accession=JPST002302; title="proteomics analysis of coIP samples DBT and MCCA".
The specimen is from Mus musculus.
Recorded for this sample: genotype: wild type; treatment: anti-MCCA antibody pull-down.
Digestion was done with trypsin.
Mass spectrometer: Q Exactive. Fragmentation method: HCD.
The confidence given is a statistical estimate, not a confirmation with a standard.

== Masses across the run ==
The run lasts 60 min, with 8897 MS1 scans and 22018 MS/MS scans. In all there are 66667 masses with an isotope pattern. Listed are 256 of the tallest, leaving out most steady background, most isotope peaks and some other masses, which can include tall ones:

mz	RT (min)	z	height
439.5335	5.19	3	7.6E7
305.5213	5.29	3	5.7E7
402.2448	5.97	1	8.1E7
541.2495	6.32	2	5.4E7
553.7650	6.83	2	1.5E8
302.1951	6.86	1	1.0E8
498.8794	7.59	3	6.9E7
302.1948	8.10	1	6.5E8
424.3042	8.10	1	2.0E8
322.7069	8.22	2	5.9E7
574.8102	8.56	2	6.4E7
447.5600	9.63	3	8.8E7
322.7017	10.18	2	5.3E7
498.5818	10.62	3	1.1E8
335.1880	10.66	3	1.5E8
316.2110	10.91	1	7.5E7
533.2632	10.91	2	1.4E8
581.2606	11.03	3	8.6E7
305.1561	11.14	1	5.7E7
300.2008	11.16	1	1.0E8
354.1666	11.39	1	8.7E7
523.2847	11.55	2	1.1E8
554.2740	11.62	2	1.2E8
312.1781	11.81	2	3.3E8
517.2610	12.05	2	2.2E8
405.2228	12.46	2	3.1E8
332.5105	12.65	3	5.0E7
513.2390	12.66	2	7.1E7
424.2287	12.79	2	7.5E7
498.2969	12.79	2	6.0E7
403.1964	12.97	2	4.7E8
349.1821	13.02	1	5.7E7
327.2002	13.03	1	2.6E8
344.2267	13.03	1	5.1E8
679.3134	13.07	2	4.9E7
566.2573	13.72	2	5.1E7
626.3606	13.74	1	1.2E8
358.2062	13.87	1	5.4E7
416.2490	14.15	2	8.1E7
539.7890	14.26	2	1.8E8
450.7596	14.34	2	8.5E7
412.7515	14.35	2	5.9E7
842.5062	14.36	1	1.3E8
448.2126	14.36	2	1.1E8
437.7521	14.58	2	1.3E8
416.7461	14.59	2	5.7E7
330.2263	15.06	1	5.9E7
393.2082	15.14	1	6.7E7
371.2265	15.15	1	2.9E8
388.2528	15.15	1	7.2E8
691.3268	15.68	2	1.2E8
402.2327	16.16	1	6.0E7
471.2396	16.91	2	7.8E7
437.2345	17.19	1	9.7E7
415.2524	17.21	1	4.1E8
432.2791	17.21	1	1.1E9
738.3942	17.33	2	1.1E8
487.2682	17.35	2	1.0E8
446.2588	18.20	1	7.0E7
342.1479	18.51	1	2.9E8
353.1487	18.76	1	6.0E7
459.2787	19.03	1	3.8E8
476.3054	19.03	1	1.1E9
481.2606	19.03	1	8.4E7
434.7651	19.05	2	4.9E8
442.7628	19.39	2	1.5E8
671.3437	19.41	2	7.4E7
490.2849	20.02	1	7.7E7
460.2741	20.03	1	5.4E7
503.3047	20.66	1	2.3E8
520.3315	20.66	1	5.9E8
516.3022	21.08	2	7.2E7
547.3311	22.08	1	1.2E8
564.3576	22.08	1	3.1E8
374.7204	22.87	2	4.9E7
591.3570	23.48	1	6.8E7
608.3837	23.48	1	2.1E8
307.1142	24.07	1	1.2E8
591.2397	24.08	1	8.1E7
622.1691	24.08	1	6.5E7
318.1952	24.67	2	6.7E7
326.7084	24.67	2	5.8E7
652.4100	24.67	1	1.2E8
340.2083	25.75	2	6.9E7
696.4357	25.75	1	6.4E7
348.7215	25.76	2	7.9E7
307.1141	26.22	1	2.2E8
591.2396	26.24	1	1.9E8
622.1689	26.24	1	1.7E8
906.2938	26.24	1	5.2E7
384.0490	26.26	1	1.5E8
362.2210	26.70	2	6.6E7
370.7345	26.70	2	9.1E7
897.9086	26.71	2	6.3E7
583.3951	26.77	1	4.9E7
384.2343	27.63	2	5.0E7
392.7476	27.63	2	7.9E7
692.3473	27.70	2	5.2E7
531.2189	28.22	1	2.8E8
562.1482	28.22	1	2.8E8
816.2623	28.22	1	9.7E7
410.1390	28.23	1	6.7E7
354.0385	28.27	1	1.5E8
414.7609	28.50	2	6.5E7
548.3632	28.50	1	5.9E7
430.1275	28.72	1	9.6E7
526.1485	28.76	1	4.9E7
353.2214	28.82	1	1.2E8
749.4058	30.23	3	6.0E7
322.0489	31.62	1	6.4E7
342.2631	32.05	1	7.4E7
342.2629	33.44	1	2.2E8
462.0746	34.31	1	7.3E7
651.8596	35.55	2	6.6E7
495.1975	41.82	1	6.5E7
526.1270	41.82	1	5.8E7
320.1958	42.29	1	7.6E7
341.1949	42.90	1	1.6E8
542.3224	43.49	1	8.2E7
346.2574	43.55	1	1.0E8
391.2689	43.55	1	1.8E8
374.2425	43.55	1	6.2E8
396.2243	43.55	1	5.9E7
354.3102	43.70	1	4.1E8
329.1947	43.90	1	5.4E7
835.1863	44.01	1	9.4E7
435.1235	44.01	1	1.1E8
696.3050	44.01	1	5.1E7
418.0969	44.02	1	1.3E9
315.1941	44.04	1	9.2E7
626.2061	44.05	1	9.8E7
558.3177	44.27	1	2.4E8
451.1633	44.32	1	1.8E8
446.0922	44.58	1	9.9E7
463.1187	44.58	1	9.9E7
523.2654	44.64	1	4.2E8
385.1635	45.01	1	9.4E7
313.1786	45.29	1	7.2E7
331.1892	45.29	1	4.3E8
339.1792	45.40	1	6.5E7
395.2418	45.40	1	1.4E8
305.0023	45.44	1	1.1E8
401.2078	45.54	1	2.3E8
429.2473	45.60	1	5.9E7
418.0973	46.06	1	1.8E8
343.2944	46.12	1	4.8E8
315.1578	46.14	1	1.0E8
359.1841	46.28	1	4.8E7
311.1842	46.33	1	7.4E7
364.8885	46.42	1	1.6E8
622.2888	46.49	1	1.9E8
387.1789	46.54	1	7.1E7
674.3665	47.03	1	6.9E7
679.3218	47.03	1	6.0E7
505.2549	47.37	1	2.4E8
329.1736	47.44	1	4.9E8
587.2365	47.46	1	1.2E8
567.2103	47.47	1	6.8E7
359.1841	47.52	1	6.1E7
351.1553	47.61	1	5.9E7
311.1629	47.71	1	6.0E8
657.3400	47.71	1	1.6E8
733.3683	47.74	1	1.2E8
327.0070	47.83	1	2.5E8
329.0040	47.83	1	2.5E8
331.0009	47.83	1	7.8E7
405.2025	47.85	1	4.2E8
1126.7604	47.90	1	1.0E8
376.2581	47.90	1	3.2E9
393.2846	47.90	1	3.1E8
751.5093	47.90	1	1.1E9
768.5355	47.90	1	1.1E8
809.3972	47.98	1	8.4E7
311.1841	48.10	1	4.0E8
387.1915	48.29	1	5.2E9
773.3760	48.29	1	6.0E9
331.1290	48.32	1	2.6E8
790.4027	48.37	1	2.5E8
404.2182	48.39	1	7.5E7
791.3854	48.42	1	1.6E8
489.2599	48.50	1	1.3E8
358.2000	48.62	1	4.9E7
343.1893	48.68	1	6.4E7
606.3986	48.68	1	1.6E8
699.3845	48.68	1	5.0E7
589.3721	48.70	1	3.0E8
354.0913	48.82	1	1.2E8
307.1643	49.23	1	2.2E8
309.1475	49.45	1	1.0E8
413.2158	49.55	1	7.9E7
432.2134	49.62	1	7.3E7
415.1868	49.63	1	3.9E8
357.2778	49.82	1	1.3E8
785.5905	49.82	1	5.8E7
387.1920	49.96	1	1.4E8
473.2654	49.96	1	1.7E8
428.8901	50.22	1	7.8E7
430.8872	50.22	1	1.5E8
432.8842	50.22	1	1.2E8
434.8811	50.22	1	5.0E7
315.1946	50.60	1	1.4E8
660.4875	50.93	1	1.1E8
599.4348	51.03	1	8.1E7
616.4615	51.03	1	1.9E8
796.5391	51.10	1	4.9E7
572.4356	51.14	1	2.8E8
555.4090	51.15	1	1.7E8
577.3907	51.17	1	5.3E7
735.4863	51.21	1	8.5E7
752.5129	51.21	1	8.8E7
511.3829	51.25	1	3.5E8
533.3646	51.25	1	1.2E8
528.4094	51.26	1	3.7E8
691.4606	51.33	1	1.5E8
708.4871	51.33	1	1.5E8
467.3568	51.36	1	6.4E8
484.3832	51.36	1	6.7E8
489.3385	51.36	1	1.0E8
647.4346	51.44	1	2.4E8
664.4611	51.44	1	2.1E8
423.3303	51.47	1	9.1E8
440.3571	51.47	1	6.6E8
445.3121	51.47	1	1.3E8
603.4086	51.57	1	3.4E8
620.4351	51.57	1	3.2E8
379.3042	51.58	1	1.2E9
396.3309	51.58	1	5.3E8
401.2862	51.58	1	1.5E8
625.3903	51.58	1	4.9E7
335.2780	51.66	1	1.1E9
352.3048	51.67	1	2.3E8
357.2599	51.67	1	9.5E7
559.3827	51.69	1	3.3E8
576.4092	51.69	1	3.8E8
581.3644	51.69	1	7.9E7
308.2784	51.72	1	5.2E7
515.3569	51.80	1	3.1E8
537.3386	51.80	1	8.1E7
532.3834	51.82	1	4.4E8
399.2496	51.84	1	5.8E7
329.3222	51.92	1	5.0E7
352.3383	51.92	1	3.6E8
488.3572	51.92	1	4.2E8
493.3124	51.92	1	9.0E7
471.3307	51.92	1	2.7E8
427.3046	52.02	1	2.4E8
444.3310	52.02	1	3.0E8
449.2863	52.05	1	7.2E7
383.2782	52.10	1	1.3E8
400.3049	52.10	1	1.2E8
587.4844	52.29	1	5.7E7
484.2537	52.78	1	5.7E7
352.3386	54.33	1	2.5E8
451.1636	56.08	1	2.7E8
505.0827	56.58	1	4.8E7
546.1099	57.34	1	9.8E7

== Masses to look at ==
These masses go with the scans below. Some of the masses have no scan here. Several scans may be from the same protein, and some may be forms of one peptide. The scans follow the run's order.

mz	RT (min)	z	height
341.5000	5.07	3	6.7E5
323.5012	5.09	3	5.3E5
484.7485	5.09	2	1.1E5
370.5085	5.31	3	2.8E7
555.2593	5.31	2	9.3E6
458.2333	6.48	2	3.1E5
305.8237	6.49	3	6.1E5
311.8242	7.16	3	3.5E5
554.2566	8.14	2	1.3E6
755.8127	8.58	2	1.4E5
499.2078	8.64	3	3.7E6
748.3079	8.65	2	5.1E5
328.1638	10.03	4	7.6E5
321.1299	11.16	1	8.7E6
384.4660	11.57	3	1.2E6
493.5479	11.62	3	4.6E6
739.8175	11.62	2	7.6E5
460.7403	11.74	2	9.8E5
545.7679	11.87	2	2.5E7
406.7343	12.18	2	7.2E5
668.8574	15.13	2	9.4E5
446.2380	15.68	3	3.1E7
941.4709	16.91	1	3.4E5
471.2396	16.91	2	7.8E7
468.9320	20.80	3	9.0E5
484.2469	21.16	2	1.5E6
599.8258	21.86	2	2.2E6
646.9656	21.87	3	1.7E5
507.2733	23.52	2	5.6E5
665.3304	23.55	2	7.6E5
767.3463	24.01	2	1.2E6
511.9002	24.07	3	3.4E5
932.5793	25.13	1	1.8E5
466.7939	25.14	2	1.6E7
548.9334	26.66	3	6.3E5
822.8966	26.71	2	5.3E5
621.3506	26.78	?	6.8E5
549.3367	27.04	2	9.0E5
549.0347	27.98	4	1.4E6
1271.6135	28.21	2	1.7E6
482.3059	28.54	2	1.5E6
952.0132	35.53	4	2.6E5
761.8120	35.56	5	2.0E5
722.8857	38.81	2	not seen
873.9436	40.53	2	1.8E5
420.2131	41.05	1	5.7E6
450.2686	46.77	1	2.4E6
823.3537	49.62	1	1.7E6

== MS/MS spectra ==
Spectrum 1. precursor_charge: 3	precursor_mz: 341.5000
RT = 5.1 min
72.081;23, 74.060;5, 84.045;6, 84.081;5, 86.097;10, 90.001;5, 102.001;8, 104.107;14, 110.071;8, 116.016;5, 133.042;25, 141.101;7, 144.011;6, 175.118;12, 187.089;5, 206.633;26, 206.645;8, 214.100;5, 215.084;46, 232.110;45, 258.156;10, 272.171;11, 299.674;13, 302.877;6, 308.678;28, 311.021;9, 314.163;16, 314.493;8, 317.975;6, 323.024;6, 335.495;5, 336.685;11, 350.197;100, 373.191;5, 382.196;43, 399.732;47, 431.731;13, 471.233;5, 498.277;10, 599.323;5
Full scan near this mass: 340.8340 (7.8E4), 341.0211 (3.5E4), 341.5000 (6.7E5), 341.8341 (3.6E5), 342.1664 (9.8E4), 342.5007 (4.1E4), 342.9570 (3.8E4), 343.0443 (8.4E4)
Labelled peaks:
mz,ion
72.08,immonium V
74.06,immonium T
133.04,a1
175.12,y1
232.11,a2
258.16,y4^2+
272.17,y2
299.67,y5-18^2+
308.68,y5^2+
335.50,prec-18^3+
350.20,y6-64^2+
373.19,y6-18^2+
382.20,y6^2+
399.73,y7-64^2+
431.73,y7^2+
498.28,y4-17
599.32,y5-17
Proposed peptide: C[+57.0215]VM[+15.9949]TSRPR
Match probability: 99%
Protein: Small ribosomal subunit protein uS14m (Mrps14, Q9CR88)

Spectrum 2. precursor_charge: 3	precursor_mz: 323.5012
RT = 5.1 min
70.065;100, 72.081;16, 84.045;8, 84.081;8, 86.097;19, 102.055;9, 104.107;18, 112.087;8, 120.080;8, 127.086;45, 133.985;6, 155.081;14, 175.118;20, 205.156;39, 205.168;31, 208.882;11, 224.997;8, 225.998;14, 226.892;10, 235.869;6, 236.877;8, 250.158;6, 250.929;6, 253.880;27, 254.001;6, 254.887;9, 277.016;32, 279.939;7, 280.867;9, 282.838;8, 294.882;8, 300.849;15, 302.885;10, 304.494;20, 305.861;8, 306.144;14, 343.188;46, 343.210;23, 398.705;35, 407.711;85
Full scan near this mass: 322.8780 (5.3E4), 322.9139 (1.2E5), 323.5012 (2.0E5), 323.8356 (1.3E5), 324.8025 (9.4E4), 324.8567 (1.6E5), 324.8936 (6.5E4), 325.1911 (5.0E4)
Labelled peaks:
mz,ion
70.07,immonium P
84.05,immonium E-18
102.06,immonium E
112.09,immonium R-17
127.09,a2
155.08,b2
175.12,y1
250.16,y4^2+
304.49,y8^3+
343.19,y6^2+
343.21,y3
398.71,y7-18^2+
407.71,y7^2+
Proposed peptide: GPEGERPAR
Match probability: 98%
Protein: Small ribosomal subunit protein eS10 (Rps10, P63325)

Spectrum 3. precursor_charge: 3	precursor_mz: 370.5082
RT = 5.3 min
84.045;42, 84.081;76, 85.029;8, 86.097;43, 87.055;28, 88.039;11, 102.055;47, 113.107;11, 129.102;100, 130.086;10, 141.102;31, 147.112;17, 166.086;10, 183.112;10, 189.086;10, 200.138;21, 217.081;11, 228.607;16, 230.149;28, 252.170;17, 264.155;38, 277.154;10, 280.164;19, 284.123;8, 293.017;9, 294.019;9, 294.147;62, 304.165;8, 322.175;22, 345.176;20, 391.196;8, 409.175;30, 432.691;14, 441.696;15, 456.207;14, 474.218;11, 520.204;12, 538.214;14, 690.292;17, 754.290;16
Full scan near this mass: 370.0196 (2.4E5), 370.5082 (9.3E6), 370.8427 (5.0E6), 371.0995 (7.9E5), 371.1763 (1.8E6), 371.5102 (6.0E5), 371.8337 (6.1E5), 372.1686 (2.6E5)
Labelled peaks:
mz,ion
84.05,immonium E-18
84.08,immonium K-17
86.10,immonium L/I
87.06,a1
88.04,immonium D
102.06,immonium E
129.10,y1-18
130.09,y1-17
147.11,y1
200.14,a2
230.15,y2-64
294.15,y2
345.18,y3-64
409.18,y3
432.69,y7-18^2+
441.70,y7^2+
474.22,y4-64
520.20,y4-18
538.21,y4
690.29,y6-64
754.29,y6
Proposed peptide: NLKSEEDM[+15.9949]K
Match probability: 99%
Protein: Myoglobin (Mb, P04247)

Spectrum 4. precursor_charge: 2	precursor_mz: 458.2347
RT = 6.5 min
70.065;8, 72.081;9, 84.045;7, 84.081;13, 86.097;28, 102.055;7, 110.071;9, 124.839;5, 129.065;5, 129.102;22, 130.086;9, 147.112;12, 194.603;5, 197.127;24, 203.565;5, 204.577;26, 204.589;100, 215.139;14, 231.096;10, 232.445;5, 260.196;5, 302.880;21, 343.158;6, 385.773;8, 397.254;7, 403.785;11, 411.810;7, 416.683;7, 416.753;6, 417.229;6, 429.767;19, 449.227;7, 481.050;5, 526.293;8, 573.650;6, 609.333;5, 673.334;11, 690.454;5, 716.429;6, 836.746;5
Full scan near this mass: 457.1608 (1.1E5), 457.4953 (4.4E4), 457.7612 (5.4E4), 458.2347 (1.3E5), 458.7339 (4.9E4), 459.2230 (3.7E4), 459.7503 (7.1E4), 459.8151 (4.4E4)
Labelled peaks:
mz,ion
84.05,immonium E-18
84.08,immonium K-17
86.10,immonium L/I
102.06,a1
110.07,immonium H
129.10,y1-18
130.09,y1-17
147.11,y1
215.14,a2
260.20,y2
397.25,y3
449.23,prec-18^2+
526.29,y4
609.33,y5-64
673.33,y5
Proposed peptide: EIM[+15.9949]EHIK
Match probability: 99%
Protein: Small ribosomal subunit protein mS25 (Mrps25, Q9D125) (or a close relative)

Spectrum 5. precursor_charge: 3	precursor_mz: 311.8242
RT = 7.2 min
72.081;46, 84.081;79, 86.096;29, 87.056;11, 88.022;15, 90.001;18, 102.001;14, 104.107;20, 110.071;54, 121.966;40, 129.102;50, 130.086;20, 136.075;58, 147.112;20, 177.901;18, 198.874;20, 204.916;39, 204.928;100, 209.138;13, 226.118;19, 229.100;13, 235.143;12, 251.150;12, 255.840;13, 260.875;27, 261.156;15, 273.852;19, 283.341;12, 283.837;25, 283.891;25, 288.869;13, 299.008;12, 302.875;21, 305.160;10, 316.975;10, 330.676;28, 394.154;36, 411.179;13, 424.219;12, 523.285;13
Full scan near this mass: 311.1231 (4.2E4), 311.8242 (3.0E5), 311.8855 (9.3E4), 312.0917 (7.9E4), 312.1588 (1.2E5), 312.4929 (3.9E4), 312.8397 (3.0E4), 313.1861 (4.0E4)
Labelled peaks:
mz,ion
72.08,immonium V
84.08,immonium K-17
86.10,immonium L/I
87.06,immonium N
110.07,immonium H
129.10,y1-18
130.09,y1-17
136.08,immonium Y
147.11,y1
261.16,y2
330.68,y5^2+
411.18,b3
424.22,y3
523.29,y4
Proposed peptide: C[+57.0215]IHVYNK
Match probability: 99%
Protein: Large ribosomal subunit protein uL14m (Mrpl14, Q9D1I6)

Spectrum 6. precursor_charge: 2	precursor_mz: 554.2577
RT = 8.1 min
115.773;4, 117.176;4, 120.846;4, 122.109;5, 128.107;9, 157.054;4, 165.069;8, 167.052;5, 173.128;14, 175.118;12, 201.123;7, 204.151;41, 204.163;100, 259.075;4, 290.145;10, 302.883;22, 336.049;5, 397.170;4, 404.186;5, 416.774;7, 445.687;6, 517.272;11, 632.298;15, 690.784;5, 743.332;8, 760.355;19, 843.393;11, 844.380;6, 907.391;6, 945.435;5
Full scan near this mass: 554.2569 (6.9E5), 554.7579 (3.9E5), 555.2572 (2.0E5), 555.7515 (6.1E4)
Labelled peaks:
mz,ion
173.13,a2
175.12,y1
201.12,b2
290.15,y2
404.19,y3
445.69,y7-17^2+
517.27,y4
632.30,y5
743.33,y6-17
760.36,y6
843.39,y7-64
907.39,y7
Proposed peptide: VTM[+15.9949]QN[+0.9840]LNDR
Match probability: 98%
Protein: Keratin, type I cytoskeletal 10 (KRT10, P13645, Homo sapiens) (or a close relative), a common contaminant

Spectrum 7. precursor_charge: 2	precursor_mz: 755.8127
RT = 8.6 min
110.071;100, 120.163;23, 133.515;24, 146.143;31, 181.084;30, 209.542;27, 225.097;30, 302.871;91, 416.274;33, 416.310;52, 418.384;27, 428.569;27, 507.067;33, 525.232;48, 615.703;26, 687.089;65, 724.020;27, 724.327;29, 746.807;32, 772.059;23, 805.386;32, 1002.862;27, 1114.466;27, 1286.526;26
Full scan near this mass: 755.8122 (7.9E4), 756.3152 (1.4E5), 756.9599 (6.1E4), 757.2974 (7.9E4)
Labelled peaks:
mz,ion
110.07,immonium H
225.10,b2
525.23,y5
724.33,y7
746.81,prec-18^2+
1286.53,y13
Proposed peptide: HSGDFGADAQGAM[+31.9898]SK
Match probability: 40%
Lower-ranked matches: anything else (60%)
Protein: Myoglobin (Mb, P04247), if the peptide is right

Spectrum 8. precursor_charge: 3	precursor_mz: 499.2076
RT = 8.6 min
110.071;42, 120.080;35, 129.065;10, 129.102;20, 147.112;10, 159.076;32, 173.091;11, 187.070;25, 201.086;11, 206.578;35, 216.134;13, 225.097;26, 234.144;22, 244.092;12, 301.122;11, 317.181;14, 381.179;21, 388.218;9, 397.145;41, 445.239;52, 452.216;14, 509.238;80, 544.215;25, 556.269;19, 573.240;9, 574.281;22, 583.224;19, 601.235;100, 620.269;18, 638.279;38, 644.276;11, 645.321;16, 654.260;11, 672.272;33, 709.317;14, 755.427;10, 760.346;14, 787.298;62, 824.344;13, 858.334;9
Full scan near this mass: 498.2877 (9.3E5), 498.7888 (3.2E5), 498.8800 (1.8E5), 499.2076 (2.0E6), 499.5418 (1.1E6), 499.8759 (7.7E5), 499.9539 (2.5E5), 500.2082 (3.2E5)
Labelled peaks:
mz,ion
110.07,immonium H
120.08,immonium F
129.07,internal GA
129.10,y1-18
147.11,y1
159.08,internal AD-28
173.09,internal AQ[+0.9840]-28
187.07,internal AD
201.09,internal AQ[+0.9840]
216.13,y2-18
225.10,b2
234.14,y2
244.09,internal GAD
301.12,b6^2+
317.18,y3-64
381.18,y3
388.22,y4-64
397.15,b4
445.24,y5-64
452.22,y4
509.24,y5
544.22,b5
573.24,a6
574.28,y6-64
583.22,b6-18
601.24,b6
620.27,y6-18
638.28,y6
644.28,a7
645.32,y7-64
654.26,b7-18
672.27,b7
709.32,y7
760.35,y8-64
787.30,b8
824.34,y8
858.33,b9
Proposed peptide: HSGDFGADAQ[+0.9840]GAM[+15.9949]SK
Match probability: 99%
Protein: Myoglobin (Mb, P04247)

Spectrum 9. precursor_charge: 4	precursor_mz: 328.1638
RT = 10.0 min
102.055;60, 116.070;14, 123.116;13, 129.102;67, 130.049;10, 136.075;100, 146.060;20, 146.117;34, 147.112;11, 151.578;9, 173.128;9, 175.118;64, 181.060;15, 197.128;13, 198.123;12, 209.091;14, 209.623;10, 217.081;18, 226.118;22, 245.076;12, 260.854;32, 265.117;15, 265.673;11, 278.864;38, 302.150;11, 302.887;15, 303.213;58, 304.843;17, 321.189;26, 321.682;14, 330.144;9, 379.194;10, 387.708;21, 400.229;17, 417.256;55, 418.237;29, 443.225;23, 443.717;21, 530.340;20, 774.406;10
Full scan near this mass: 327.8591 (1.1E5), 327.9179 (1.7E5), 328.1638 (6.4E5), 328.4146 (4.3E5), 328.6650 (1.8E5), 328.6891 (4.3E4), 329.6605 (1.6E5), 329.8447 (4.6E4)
Labelled peaks:
mz,ion
102.06,immonium E
136.08,immonium Y
175.12,y1
217.08,internal ED-28
226.12,b2-18
245.08,internal ED
265.67,y4^2+
303.21,y2
321.19,y5-18^2+
321.68,y5-17^2+
379.19,a3
387.71,y6^2+
400.23,y3-17
417.26,y3
443.23,y7-18^2+
443.72,y7-17^2+
530.34,y4
774.41,y6
Proposed peptide: [+27.9949]-SKYEDEINKR
Match probability: 80%
Lower-ranked matches: anything else (20%)
Protein: Keratin, type II cytoskeletal 6A (Krt6a, P50446) (or a close relative), a common contaminant, if the peptide is right

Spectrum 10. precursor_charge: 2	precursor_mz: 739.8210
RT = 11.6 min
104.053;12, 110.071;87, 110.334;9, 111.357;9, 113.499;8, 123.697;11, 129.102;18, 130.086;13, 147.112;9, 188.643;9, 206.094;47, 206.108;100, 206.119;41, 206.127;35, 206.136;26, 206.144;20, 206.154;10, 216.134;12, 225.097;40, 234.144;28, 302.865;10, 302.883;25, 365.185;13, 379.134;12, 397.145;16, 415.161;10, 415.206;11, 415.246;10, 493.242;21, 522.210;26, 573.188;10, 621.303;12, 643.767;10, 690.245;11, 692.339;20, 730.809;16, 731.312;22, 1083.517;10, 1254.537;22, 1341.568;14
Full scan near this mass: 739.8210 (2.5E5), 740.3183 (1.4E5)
Compared with scan 8, this peptide measures about 16.97 Da lighter. Recurring here: that scan's b2, b4, y1 and y2. Shifted by that mass: scan 8's y6 to 621.30, y7 to 692.34.
Labelled peaks:
mz,ion
104.05,immonium M
110.07,immonium H
129.10,y1-18
130.09,y1-17
147.11,y1
216.13,y2-18
225.10,b2
234.14,y2
365.19,y3
379.13,b4-18
397.15,b4
493.24,y5
522.21,b11^2+
621.30,y6
692.34,y7
730.81,prec-18^2+
731.31,prec-18^2+ 13C
1254.54,y13
1341.57,y14
Proposed peptide: HSGDFGADAQGAMSK
Match probability: 99%
Protein: Myoglobin (Mb, P04247)

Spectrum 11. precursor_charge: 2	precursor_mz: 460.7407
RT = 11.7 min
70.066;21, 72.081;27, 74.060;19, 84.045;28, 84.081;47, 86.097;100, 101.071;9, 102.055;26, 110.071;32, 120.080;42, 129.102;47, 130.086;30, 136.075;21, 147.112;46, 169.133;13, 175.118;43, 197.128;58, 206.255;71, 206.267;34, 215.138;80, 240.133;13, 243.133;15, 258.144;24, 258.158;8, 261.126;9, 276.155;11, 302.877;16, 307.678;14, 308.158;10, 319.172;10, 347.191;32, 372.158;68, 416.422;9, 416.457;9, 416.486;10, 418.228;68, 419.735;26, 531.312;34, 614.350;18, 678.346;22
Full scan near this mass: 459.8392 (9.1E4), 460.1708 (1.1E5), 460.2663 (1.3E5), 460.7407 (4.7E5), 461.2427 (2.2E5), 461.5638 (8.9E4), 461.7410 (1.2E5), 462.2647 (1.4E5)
Labelled peaks:
mz,ion
84.05,immonium E-18
84.08,immonium K-17
86.10,immonium L/I
102.06,a1
129.10,y1-18
130.09,y1-17
147.11,y1
215.14,a2
243.13,b2
258.14,y2-18
261.13,internal IM[+15.9949]
276.16,y2
347.19,y3
372.16,b3-18
418.23,y4
531.31,y5
614.35,y6-64
678.35,y6
Proposed peptide: EIM[+15.9949]IAAQ[+0.9840]K
Match probability: 99%
Protein: Cytochrome c oxidase subunit 5B, mitochondrial (Cox5b, P19536)

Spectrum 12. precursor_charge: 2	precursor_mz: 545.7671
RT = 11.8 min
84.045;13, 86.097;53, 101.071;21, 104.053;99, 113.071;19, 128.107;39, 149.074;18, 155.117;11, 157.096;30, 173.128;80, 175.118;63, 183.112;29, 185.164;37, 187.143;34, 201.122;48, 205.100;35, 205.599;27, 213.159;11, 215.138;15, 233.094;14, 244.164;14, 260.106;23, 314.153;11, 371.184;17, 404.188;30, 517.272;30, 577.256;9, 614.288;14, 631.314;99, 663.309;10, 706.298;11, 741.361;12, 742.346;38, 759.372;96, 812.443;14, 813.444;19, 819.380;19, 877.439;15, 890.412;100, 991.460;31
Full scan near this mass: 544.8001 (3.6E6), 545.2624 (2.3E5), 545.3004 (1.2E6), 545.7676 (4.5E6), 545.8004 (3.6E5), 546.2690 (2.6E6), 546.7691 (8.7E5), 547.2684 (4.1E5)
Against scan 6, this peptide measures about 16.98 Da lighter. Recurring here: that scan's b2, y1, y3 and y4. Shifted by that mass: that scan's y7 to 890.41.
Labelled peaks:
mz,ion
84.05,immonium Q-17
86.10,immonium L/I
101.07,immonium Q
104.05,immonium M
173.13,a2
175.12,y1
183.11,b2-18
201.12,b2
205.10,internal TM-28
233.09,internal TM
260.11,internal MQ
314.15,b3-18
371.18,y6-18^2+
404.19,y3
517.27,y4
614.29,y5-17
631.31,y5
741.36,y6-18
742.35,y6-17
759.37,y6
890.41,y7
991.46,y8
Proposed peptide: VTMQNLNDR
Match probability: 99%
Protein: Keratin, type I cytoskeletal 10 (KRT10, P13645, Homo sapiens) (or a close relative), a common contaminant

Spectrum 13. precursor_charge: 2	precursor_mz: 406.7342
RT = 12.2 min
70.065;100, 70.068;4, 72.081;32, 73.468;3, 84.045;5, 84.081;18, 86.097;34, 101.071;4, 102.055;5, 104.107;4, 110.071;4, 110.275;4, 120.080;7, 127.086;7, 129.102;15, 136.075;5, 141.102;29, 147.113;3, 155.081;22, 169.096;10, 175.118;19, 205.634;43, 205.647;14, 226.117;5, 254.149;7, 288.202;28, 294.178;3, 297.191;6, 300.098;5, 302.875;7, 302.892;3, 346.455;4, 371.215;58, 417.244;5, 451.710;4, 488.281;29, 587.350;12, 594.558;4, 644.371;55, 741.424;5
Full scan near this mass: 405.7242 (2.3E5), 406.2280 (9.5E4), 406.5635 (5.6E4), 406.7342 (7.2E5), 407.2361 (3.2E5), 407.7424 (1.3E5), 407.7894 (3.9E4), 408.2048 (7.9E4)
Labelled peaks:
mz,ion
70.07,immonium P
72.08,immonium V
84.05,immonium E-18
86.10,immonium L/I
102.06,immonium E
127.09,internal PG-28
141.10,a2
155.08,internal PG
169.10,b2
175.12,y1
226.12,b3
254.15,internal PGV
288.20,y2
294.18,y5^2+
371.22,y7^2+
417.24,y3
488.28,y4
587.35,y5
644.37,y6
741.42,y7
Proposed peptide: APGVAELR
Match probability: 99%
Protein: Dual specificity phosphatase 28 (Dusp28, Q8BTR5)

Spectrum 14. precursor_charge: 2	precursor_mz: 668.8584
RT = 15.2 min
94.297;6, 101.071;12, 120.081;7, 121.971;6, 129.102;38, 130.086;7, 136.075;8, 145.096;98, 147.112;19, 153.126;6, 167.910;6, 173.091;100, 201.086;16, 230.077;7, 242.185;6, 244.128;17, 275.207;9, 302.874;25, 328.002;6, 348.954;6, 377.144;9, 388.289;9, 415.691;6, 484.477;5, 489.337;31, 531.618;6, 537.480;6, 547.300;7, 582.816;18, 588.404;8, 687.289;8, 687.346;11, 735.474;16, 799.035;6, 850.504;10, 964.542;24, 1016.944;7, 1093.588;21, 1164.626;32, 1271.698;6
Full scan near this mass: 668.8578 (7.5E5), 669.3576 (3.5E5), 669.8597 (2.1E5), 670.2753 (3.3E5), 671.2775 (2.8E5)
Labelled peaks:
mz,ion
120.08,immonium F
129.10,y1-18
130.09,y1-17
145.10,a2
147.11,y1
173.09,b2
201.09,internal AE
230.08,internal ND
242.19,internal LK
244.13,b3
275.21,y2
377.14,internal NDF
388.29,y3
489.34,y4
547.30,y9^2+
582.82,y10^2+
588.40,y5
735.47,y6
850.50,y7
964.54,y8
1093.59,y9
1164.63,y10
Proposed peptide: TAAENDFVTLKK
Match probability: 99%
Protein: Keratin, type II cytoskeletal 2 epidermal (KRT2, P35908, Homo sapiens) (or a close relative), a common contaminant

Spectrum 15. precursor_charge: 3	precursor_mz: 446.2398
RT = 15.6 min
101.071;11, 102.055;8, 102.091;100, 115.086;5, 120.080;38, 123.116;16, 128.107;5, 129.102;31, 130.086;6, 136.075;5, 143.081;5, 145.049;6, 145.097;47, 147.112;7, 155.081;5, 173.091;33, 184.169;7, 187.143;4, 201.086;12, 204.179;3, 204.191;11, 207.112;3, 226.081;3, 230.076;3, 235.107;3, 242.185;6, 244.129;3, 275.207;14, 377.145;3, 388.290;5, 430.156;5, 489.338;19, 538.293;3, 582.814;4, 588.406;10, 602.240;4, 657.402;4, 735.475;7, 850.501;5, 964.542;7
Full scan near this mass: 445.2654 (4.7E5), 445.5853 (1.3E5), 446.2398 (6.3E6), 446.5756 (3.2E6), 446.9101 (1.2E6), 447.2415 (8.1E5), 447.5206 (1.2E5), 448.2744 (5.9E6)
Same neutral mass as scan 14, at another charge and at about the same time. The peaks in common include scan 14's y2, y3, y4, y5, y6, y7, y8 and y10^2+.
Labelled peaks:
mz,ion
102.06,immonium E
115.09,internal AA-28
120.08,immonium F
129.10,y1-18
130.09,y1-17
143.08,internal AA
145.10,a2
147.11,y1
155.08,b2-18
173.09,b2
201.09,internal AE
230.08,internal ND
242.19,internal LK
244.13,b3
275.21,y2
377.15,internal NDF
388.29,y3
430.16,internal AEND
489.34,y4
538.29,y9-18^2+
582.81,y10^2+
588.41,y5
602.24,b6
735.48,y6
850.50,y7
964.54,y8
Proposed peptide: TAAENDFVTLKK
Match probability: 99%
Protein: Keratin, type II cytoskeletal 2 epidermal (KRT2, P35908, Homo sapiens) (or a close relative), a common contaminant

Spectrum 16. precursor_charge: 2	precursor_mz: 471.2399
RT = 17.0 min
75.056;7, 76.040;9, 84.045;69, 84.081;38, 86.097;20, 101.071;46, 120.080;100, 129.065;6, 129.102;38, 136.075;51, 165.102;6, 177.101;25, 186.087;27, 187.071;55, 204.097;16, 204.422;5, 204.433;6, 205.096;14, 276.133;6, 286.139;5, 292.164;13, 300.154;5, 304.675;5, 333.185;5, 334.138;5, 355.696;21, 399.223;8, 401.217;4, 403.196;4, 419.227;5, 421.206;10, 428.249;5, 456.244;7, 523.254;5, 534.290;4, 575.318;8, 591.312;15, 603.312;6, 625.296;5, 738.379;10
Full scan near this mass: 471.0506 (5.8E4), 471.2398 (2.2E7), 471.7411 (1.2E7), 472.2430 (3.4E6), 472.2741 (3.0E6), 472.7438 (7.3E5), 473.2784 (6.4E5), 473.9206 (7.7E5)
Labelled peaks:
mz,ion
76.04,y1
84.05,immonium E-18
84.08,immonium K-17
86.10,immonium L/I
101.07,immonium Q
120.08,immonium F
136.08,immonium Y
177.10,internal GF-28
186.09,y2-18
187.07,y2-17
204.10,y2
205.10,internal GF
276.13,internal FQ
292.16,b2
300.15,internal ELG
334.14,y3-17
403.20,b3-18
421.21,b3
428.25,internal KELG
534.29,b4
591.31,b5
738.38,b6
Proposed peptide: YKELGFQG
Match probability: 99%
Protein: Myoglobin (Mb, P04247)

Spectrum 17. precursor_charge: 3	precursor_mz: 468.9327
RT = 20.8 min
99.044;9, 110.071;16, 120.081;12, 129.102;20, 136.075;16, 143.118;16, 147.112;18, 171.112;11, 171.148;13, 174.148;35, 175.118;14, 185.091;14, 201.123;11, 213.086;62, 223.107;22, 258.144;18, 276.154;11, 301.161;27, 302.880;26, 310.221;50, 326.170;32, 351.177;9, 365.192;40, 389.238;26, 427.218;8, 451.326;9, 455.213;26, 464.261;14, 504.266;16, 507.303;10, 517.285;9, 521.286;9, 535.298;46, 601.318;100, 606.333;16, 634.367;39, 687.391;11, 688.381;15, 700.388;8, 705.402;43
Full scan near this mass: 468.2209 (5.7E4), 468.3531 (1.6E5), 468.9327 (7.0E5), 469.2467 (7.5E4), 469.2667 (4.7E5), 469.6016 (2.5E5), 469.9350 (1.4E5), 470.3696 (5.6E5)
Labelled peaks:
mz,ion
110.07,immonium H
129.10,y1-18
143.12,internal VA-28
147.11,y1
171.11,internal VA
185.09,internal PD-28
213.09,internal PD
258.14,y2-18
276.15,y2
301.16,y5^2+
326.17,internal PDL
351.18,internal NHV
365.19,b3
389.24,y3
455.21,internal PDLE
464.26,b4
504.27,y4
507.30,a5
517.29,b5-18
535.30,b5
601.32,y5
634.37,b6
687.39,b7-18
688.38,b7-17
700.39,y6
705.40,b7
Proposed peptide: LNHVAVAVPDLEK
Match probability: 99%
Protein: Methylmalonyl-CoA epimerase, mitochondrial (Mcee, Q9D1I5)

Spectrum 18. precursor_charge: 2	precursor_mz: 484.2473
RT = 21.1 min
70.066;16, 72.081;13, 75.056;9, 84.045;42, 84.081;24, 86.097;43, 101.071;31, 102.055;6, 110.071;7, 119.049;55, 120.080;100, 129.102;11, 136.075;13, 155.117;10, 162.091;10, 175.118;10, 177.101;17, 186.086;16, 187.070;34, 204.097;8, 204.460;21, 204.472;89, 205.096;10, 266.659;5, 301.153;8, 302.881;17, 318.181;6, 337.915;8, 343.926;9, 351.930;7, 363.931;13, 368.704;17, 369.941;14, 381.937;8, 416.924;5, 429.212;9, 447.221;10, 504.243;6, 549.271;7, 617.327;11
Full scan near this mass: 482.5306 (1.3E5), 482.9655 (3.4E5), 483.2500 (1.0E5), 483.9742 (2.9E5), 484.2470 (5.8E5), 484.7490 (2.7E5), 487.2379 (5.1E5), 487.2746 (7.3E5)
Compared with scan 16, the neutral mass is about 26.01 Da heavier. The peaks in common include scan 16's y2. Moved by the same mass: that scan's b2 to 318.18, b3 to 447.22, b5 to 617.33.
Labelled peaks:
mz,ion
84.05,immonium E-18
84.08,immonium K-17
86.10,immonium L/I
101.07,immonium Q
102.06,immonium E
120.08,immonium F
136.08,immonium Y
162.09,a1
186.09,y2-18
187.07,y2-17
204.10,y2
301.15,b2-17
318.18,b2
429.21,b3-18
447.22,b3
504.24,y5-17
617.33,b5
Proposed peptide: [+26.0157]-YKELGFQG
Match probability: 80%
Lower-ranked matches: anything else (20%)
Protein: Myoglobin (Mb, P04247), if the peptide is right

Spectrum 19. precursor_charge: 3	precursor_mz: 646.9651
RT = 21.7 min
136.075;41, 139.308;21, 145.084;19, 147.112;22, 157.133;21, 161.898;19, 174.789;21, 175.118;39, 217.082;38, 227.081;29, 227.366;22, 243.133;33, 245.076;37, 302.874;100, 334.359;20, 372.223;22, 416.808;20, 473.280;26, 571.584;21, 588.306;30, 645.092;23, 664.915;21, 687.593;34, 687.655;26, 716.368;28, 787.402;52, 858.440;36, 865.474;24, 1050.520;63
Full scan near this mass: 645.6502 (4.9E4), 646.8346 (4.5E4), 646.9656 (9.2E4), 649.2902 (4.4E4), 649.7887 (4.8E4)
Labelled peaks:
mz,ion
136.08,immonium Y
175.12,y1
217.08,a2
245.08,b2
473.28,y4
588.31,y5
716.37,y6
787.40,y7
858.44,y8
Proposed peptide: DESSPYAAM[+15.9949]LAAQDVAQR
Match probability: 90%
Protein: Small ribosomal subunit protein uS11 (Rps14, P62264)

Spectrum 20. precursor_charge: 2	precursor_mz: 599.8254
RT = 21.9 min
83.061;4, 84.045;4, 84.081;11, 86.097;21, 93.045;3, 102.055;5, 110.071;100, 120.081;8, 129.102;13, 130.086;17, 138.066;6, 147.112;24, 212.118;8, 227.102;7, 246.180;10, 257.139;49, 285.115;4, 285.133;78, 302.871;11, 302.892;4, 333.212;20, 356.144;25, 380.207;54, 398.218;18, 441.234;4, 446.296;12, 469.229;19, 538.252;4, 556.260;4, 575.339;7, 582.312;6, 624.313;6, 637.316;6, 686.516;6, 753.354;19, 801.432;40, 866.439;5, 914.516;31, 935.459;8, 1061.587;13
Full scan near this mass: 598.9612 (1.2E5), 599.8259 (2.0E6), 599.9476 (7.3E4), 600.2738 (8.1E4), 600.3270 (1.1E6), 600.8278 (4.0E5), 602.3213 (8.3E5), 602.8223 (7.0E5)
Labelled peaks:
mz,ion
84.05,immonium E-18
84.08,immonium K-17
86.10,immonium L/I
102.06,immonium E
110.07,immonium H
120.08,immonium F
129.10,y1-18
130.09,y1-17
147.11,y1
227.10,internal PE
246.18,y2
257.14,a2
285.13,b2
333.21,y3
356.14,internal PEE
380.21,b3-18
398.22,b3
446.30,y4
469.23,internal LPEE
556.26,internal PEEIS
575.34,y5
624.31,b5
753.35,b6
801.43,y7
866.44,b7
914.52,y8
935.46,b8-18
1061.59,y9
Proposed peptide: HFLPEEISVK
Match probability: 99%
Protein: Heat shock protein beta-6 (Hspb6, Q5EBG6)

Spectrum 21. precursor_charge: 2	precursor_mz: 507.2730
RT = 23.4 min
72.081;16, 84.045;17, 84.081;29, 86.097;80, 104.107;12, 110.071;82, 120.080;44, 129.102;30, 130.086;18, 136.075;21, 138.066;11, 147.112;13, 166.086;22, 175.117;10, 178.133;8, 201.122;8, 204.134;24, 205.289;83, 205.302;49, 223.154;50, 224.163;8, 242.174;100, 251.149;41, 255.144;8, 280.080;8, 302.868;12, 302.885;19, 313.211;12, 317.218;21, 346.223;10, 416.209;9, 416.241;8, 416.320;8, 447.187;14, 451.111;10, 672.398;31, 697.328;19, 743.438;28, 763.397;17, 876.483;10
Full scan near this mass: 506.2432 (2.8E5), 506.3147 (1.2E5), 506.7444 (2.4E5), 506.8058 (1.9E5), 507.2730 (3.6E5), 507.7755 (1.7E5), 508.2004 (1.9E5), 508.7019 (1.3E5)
Labelled peaks:
mz,ion
84.08,immonium K-17
86.10,immonium L/I
110.07,immonium H
129.10,y1-18
130.09,y1-17
147.11,y1
204.13,y2
223.15,a2
251.15,b2
317.22,y3
346.22,b3-18
447.19,internal LW[+31.9898]D
697.33,b5
763.40,y6
876.48,y7
Proposed peptide: HLLW[+31.9898]DLGK
Match probability: 90%
Protein: Succinate dehydrogenase cytochrome b560 subunit, mitochondrial (Sdhc, Q9CZB0)

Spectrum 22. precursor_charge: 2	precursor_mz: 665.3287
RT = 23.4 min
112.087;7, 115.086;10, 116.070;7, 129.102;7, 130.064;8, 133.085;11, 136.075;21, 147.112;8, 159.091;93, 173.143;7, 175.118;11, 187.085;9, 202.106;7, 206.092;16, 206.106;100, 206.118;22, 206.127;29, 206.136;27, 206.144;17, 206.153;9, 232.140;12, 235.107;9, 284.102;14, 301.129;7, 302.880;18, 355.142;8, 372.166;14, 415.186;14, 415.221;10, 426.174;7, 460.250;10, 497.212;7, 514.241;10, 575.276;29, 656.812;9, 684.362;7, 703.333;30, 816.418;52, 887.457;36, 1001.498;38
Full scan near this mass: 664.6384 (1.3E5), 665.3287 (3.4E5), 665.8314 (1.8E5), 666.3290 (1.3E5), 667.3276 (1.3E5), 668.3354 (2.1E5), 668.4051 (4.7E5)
Labelled peaks:
mz,ion
112.09,immonium R-17
115.09,a2
159.09,immonium W
175.12,y1
232.14,y2
301.13,internal WN
372.17,internal AWN
426.17,b4-17
460.25,y4
497.21,b5-17
514.24,b5
575.28,y5
656.81,prec-17^2+
703.33,y6
816.42,y7
887.46,y8
1001.50,y9
Proposed peptide: AAWNALQDEVGR
Match probability: 99%
Protein: Optic atrophy 3 protein homolog (Opa3, Q505D7)

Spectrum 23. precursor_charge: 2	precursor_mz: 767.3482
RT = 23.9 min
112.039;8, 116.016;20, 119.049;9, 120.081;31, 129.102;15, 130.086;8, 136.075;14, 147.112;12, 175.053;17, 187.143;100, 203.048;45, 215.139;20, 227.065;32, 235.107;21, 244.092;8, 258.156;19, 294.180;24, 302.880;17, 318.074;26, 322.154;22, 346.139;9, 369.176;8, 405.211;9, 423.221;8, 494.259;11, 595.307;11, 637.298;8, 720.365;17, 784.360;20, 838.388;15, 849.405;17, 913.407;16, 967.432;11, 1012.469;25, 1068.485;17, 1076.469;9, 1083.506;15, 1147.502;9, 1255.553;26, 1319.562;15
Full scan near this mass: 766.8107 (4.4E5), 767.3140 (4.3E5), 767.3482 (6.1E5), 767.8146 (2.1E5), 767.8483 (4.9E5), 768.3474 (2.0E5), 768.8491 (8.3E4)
Labelled peaks:
mz,ion
120.08,immonium F
136.08,immonium Y
187.14,a2
215.14,b2
244.09,internal GDA
258.16,y2-64
322.15,y2
369.18,b4-18
637.30,y5
720.37,y6-64
784.36,y6
849.41,y7-64
913.41,y7
1012.47,y8-64
1076.47,y8
1083.51,y9-64
1147.50,y9
1255.55,y11-64
1319.56,y11
Proposed peptide: TLGDAYEFTVDM[+15.9949]R
Match probability: 99%
Protein: Heat shock protein beta-7 (Hspb7, P35385)

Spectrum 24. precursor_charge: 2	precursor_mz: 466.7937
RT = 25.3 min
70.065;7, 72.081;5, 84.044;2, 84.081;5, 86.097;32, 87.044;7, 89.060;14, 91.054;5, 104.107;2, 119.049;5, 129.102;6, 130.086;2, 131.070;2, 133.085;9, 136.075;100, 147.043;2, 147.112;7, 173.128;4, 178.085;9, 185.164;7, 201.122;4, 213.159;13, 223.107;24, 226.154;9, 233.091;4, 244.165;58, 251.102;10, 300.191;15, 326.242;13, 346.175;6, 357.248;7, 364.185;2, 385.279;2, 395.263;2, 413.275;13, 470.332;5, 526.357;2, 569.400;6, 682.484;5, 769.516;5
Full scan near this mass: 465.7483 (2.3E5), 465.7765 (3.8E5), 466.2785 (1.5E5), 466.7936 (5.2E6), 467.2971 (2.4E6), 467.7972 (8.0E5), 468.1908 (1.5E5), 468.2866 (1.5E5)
Labelled peaks:
mz,ion
70.07,immonium P
72.08,immonium V
84.08,immonium K-17
86.10,immonium L/I
129.10,y1-18
130.09,y1-17
136.08,immonium Y
147.11,y1
173.13,internal SL-28
185.16,internal LV-28
201.12,internal SL
213.16,internal LV
223.11,a2
226.15,y2-18
233.09,b2-18
244.17,y2
251.10,b2
300.19,internal SLV
326.24,internal LVI
346.18,b3-18
357.25,y3
364.19,b3
413.28,internal SLVI
470.33,y4
569.40,y5
682.48,y6
769.52,y7
Proposed peptide: YSLVIIPK
Match probability: 99%
Protein: Mitochondrial pyruvate carrier 2 (Mpc2, Q9D023)

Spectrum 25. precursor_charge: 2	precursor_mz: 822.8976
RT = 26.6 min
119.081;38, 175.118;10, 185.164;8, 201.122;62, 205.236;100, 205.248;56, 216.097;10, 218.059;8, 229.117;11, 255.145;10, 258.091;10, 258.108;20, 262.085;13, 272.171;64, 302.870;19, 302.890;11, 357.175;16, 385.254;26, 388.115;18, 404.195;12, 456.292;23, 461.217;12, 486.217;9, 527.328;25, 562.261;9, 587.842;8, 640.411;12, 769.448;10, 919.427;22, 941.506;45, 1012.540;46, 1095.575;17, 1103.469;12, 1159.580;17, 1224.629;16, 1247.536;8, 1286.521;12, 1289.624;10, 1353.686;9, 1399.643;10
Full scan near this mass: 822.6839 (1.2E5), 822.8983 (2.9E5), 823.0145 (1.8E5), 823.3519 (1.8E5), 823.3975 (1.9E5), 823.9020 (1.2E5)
Labelled peaks:
mz,ion
175.12,y1
201.12,a2
229.12,b2
255.15,y2-17
258.11,internal QE
272.17,y2
357.18,b3
385.25,y3
456.29,y4
486.22,b4
527.33,y5
640.41,y6
769.45,y7
941.51,y9
1012.54,y10
1095.58,y11-64
1159.58,y11
1399.64,y13-17
Proposed peptide: DLQEM[+15.9949]AGDEIAALPR
Match probability: 99%
Protein: Small ribosomal subunit protein uS14m (Mrps14, Q9CR88)

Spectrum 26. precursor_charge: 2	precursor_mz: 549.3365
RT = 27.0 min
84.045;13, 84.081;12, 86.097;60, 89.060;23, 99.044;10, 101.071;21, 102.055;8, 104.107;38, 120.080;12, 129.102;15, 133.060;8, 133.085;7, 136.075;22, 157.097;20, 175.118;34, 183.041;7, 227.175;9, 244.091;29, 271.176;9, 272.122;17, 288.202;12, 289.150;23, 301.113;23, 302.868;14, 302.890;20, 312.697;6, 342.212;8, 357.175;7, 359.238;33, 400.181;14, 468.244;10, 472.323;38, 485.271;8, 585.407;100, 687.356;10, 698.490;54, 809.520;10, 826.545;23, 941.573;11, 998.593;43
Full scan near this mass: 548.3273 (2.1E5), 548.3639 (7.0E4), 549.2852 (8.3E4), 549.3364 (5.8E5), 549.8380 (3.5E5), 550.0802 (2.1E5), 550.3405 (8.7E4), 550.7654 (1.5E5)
Labelled peaks:
mz,ion
84.05,immonium Q-17
86.10,immonium L/I
101.07,immonium Q
129.10,a2
157.10,b2
175.12,y1
227.18,internal IL
244.09,internal DQ
271.18,y2-17
272.12,b3
288.20,y2
301.11,internal GDQ
342.21,y3-17
357.18,internal DQI
359.24,y3
400.18,b4
472.32,y4
585.41,y5
698.49,y6
809.52,y7-17
826.55,y7
941.57,y8
998.59,y9
Proposed peptide: VGDQILLAIR
Match probability: 99%
Protein: Large ribosomal subunit protein uL14m (Mrpl14, Q9D1I6)

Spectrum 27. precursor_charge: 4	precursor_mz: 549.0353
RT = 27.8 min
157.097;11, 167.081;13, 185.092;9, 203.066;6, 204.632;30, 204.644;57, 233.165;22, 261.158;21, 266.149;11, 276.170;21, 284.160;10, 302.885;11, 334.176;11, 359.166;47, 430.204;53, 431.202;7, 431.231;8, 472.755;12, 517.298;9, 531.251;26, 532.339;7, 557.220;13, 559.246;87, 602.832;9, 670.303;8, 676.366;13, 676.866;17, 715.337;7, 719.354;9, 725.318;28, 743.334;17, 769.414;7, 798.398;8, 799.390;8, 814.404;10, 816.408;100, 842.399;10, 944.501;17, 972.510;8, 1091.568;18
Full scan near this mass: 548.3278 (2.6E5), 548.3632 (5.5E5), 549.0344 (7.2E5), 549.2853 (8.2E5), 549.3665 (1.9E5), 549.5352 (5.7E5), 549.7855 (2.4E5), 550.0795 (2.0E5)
Labelled peaks: none
Proposed peptide: no peptide assigned

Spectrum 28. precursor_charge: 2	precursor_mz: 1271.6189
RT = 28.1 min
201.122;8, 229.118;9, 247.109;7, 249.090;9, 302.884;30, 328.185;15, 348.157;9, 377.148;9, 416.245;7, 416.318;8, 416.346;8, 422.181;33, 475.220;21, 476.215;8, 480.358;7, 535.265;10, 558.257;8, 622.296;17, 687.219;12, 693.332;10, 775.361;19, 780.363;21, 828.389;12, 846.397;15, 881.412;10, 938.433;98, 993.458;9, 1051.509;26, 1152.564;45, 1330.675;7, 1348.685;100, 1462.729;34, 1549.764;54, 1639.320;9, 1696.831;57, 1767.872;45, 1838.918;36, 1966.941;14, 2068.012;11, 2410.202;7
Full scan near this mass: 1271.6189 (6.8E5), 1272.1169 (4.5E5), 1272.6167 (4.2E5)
Labelled peaks:
mz,ion
201.12,a2
229.12,b2
247.11,internal VM[+15.9949]
249.09,internal M[+15.9949]T
328.19,b3
348.16,internal VM[+15.9949]T
377.15,internal M[+15.9949]TQ
422.18,y3
475.22,b4
476.22,internal VM[+15.9949]TQ
535.27,y4
558.26,b5-18
622.30,y5
693.33,y6
775.36,b7
780.36,y7
828.39,b8-18
846.40,b8
881.41,y8
938.43,y9
993.46,b9
1051.51,y10
1152.56,y11
1330.68,y13-18
1348.69,y13
1462.73,y14
1549.76,y15
1696.83,y16
1767.87,y17
1966.94,y19
2068.01,y20
Proposed peptide: DIVM[+15.9949]TQAAFSNPVTLGTSASISC[+57.0215]R
Match probability: 75%
Lower-ranked matches: anything else (25%)
Protein: a variant or close relative of Ig kappa chain V-II region 2S1.3 (P01629), if the peptide is right

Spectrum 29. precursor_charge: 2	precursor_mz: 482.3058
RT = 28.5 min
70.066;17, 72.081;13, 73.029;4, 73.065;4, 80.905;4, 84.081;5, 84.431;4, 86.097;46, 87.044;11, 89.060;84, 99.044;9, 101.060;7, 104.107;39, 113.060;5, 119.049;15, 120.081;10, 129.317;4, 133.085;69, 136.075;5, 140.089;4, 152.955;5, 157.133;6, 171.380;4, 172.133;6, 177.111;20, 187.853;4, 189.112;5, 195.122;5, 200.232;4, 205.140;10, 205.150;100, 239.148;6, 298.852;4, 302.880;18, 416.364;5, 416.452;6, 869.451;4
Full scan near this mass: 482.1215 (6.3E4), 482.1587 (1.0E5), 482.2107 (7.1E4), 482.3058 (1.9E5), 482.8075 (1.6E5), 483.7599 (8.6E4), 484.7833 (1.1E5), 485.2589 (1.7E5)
Labelled peaks: none
Proposed peptide: no confident match

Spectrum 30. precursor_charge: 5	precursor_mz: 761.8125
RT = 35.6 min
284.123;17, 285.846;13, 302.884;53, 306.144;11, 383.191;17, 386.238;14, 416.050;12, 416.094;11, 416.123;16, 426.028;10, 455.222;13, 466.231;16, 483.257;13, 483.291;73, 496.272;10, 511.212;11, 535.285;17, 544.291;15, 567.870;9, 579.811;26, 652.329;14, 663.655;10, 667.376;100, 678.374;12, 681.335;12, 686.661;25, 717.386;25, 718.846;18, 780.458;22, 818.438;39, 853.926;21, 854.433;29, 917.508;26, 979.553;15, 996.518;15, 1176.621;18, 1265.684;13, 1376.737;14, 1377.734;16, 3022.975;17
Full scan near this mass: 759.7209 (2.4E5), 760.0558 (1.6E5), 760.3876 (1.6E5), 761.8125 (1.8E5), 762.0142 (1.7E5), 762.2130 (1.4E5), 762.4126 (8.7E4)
Labelled peaks:
mz,ion
284.12,internal DPA
383.19,internal VDPA
386.24,y4
455.22,internal PASAQ
466.23,internal PPGVD
483.29,y5
496.27,internal PEGVL
667.38,y7
717.39,y15^2+
780.46,y8
818.44,b9
917.51,b10
979.55,y10
1176.62,b13
1265.68,y13
1376.74,b15
1377.73,b15 13C
Proposed peptide: LPPGVDPAAVTSALSPEGVLSIQATPASAQAQLPSPPAAK
Match probability: 90%
Protein: Heat shock protein beta-6 (Hspb6, Q5EBG6)

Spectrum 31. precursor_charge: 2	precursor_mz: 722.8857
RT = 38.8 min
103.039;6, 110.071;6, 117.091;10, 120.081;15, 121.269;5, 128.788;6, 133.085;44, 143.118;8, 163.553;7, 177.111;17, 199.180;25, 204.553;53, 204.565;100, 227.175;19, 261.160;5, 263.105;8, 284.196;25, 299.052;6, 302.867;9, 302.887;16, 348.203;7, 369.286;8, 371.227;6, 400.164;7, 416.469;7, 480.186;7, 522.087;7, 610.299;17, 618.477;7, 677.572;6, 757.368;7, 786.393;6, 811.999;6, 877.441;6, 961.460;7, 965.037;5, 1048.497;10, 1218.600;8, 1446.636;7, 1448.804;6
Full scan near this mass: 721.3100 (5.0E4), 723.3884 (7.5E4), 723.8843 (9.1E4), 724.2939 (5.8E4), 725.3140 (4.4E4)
Labelled peaks:
mz,ion
110.07,immonium H
120.08,immonium F
199.18,a2
227.18,b2
263.11,y2
284.20,b3
348.20,internal PLH
371.23,internal LGLS
400.16,y3
610.30,y5
757.37,y6
961.46,y8
1048.50,y9
1218.60,y11
Proposed peptide: LLGLSGFFPLHP[+15.9949]M
Match probability: 55%
Lower-ranked matches: LLGLSGFFPLHPM[+15.9949] (45%)
Protein: Small ribosomal subunit protein bS16m (Mrps16, Q9CPX7)

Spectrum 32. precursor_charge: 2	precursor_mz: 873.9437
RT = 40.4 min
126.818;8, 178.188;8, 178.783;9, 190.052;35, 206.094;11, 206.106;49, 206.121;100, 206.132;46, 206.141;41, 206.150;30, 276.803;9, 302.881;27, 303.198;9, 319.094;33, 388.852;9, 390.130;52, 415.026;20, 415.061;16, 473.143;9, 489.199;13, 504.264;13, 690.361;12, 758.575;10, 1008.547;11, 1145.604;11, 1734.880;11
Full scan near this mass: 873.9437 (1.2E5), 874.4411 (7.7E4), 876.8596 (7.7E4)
Labelled peaks:
mz,ion
190.05,b1
319.09,b2
390.13,b3
489.20,b4
504.26,y4
690.36,y6
1145.60,y10
Proposed peptide: [+42.0106]-M[+15.9949]EAVLNELVSVEDLK
Match probability: 99%
Protein: Mitochondrial fission 1 protein (Fis1, Q9CQ92)

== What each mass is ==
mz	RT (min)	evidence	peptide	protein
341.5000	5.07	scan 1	C[+57.0215]VM[+15.9949]TSRPR	Mrps14
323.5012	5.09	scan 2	GPEGERPAR	Rps10
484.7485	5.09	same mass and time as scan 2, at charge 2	GPEGERPAR	Rps10
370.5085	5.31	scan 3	NLKSEEDM[+15.9949]K	Mb
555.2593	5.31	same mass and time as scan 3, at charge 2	NLKSEEDM[+15.9949]K	Mb
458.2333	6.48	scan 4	EIM[+15.9949]EHIK	Mrps25 (or a close relative)
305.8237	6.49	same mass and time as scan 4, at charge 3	EIM[+15.9949]EHIK	Mrps25 (or a close relative)
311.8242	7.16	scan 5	C[+57.0215]IHVYNK	Mrpl14
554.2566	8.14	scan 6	VTM[+15.9949]QN[+0.9840]LNDR	KRT10 of Homo sapiens (or a close relative), a contaminant
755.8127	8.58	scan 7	HSGDFGADAQGAM[+31.9898]SK (only a guess)	Mb, if the peptide is right
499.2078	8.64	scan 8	HSGDFGADAQ[+0.9840]GAM[+15.9949]SK	Mb
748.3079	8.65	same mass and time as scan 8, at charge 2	HSGDFGADAQ[+0.9840]GAM[+15.9949]SK	Mb
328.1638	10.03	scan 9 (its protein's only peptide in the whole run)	[+27.9949]-SKYEDEINKR (uncertain)	Krt6a (or a close relative), a contaminant, if the peptide is right (rests on one peptide)
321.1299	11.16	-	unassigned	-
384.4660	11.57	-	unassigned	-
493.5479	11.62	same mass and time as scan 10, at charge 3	HSGDFGADAQGAMSK	Mb
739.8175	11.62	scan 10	HSGDFGADAQGAMSK	Mb
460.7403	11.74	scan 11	EIM[+15.9949]IAAQ[+0.9840]K	Cox5b
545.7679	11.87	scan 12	VTMQNLNDR	KRT10 of Homo sapiens (or a close relative), a contaminant
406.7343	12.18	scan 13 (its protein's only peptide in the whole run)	APGVAELR	Dusp28 (rests on one peptide)
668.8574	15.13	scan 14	TAAENDFVTLKK	KRT2 of Homo sapiens (or a close relative), a contaminant
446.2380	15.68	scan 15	TAAENDFVTLKK	KRT2 of Homo sapiens (or a close relative), a contaminant
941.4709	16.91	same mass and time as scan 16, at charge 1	YKELGFQG	Mb
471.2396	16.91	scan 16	YKELGFQG	Mb
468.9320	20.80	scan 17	LNHVAVAVPDLEK	Mcee
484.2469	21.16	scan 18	[+26.0157]-YKELGFQG (uncertain)	Mb, if the peptide is right
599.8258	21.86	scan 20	HFLPEEISVK	Hspb6
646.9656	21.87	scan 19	DESSPYAAM[+15.9949]LAAQDVAQR	Rps14
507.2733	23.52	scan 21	HLLW[+31.9898]DLGK	Sdhc
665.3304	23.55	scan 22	AAWNALQDEVGR	Opa3
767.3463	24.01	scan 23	TLGDAYEFTVDM[+15.9949]R	Hspb7
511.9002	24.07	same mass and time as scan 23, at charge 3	TLGDAYEFTVDM[+15.9949]R	Hspb7
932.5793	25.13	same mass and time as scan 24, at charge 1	YSLVIIPK	Mpc2
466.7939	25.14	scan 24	YSLVIIPK	Mpc2
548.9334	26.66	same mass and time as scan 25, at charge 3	DLQEM[+15.9949]AGDEIAALPR	Mrps14
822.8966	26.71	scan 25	DLQEM[+15.9949]AGDEIAALPR	Mrps14
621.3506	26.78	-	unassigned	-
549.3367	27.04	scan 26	VGDQILLAIR	Mrpl14
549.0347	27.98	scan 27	unassigned	-
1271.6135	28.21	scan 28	DIVM[+15.9949]TQAAFSNPVTLGTSASISC[+57.0215]R (uncertain)	a variant or close relative of Ig kappa chain V-II region 2S1.3 (P01629), if the peptide is right
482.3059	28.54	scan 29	unassigned	-
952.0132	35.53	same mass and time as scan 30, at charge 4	LPPGVDPAAVTSALSPEGVLSIQATPASAQAQLPSPPAAK	Hspb6
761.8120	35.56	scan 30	LPPGVDPAAVTSALSPEGVLSIQATPASAQAQLPSPPAAK	Hspb6
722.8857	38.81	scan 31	LLGLSGFFPLHP[+15.9949]M (site uncertain)	Mrps16
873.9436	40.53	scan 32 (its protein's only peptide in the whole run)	[+42.0106]-M[+15.9949]EAVLNELVSVEDLK	Fis1 (rests on one peptide)
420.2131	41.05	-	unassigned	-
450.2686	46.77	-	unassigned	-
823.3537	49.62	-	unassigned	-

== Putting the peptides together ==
- Scans 1 and 25: 2 peptides of Small ribosomal subunit protein uS14m (Mrps14, Q9CR88). These scans cover residues 66-80 and 91-98 of its 128 residues.
- Scans 3, 8, 10 and 16: 3 peptides of Myoglobin (Mb, P04247). These scans cover residues 49-57, 120-134 and 147-154 of its 154 residues. Scans 7 and 18 may belong here too.
- Scans 5 and 26: 2 peptides of Large ribosomal subunit protein uL14m (Mrpl14, Q9D1I6). These scans cover residues 57-63 and 69-78 of its 145 residues.
- Scans 20 and 30: 2 peptides of Heat shock protein beta-6 (Hspb6, Q5EBG6). These scans cover residues 82-91 and 123-162 of its 162 residues.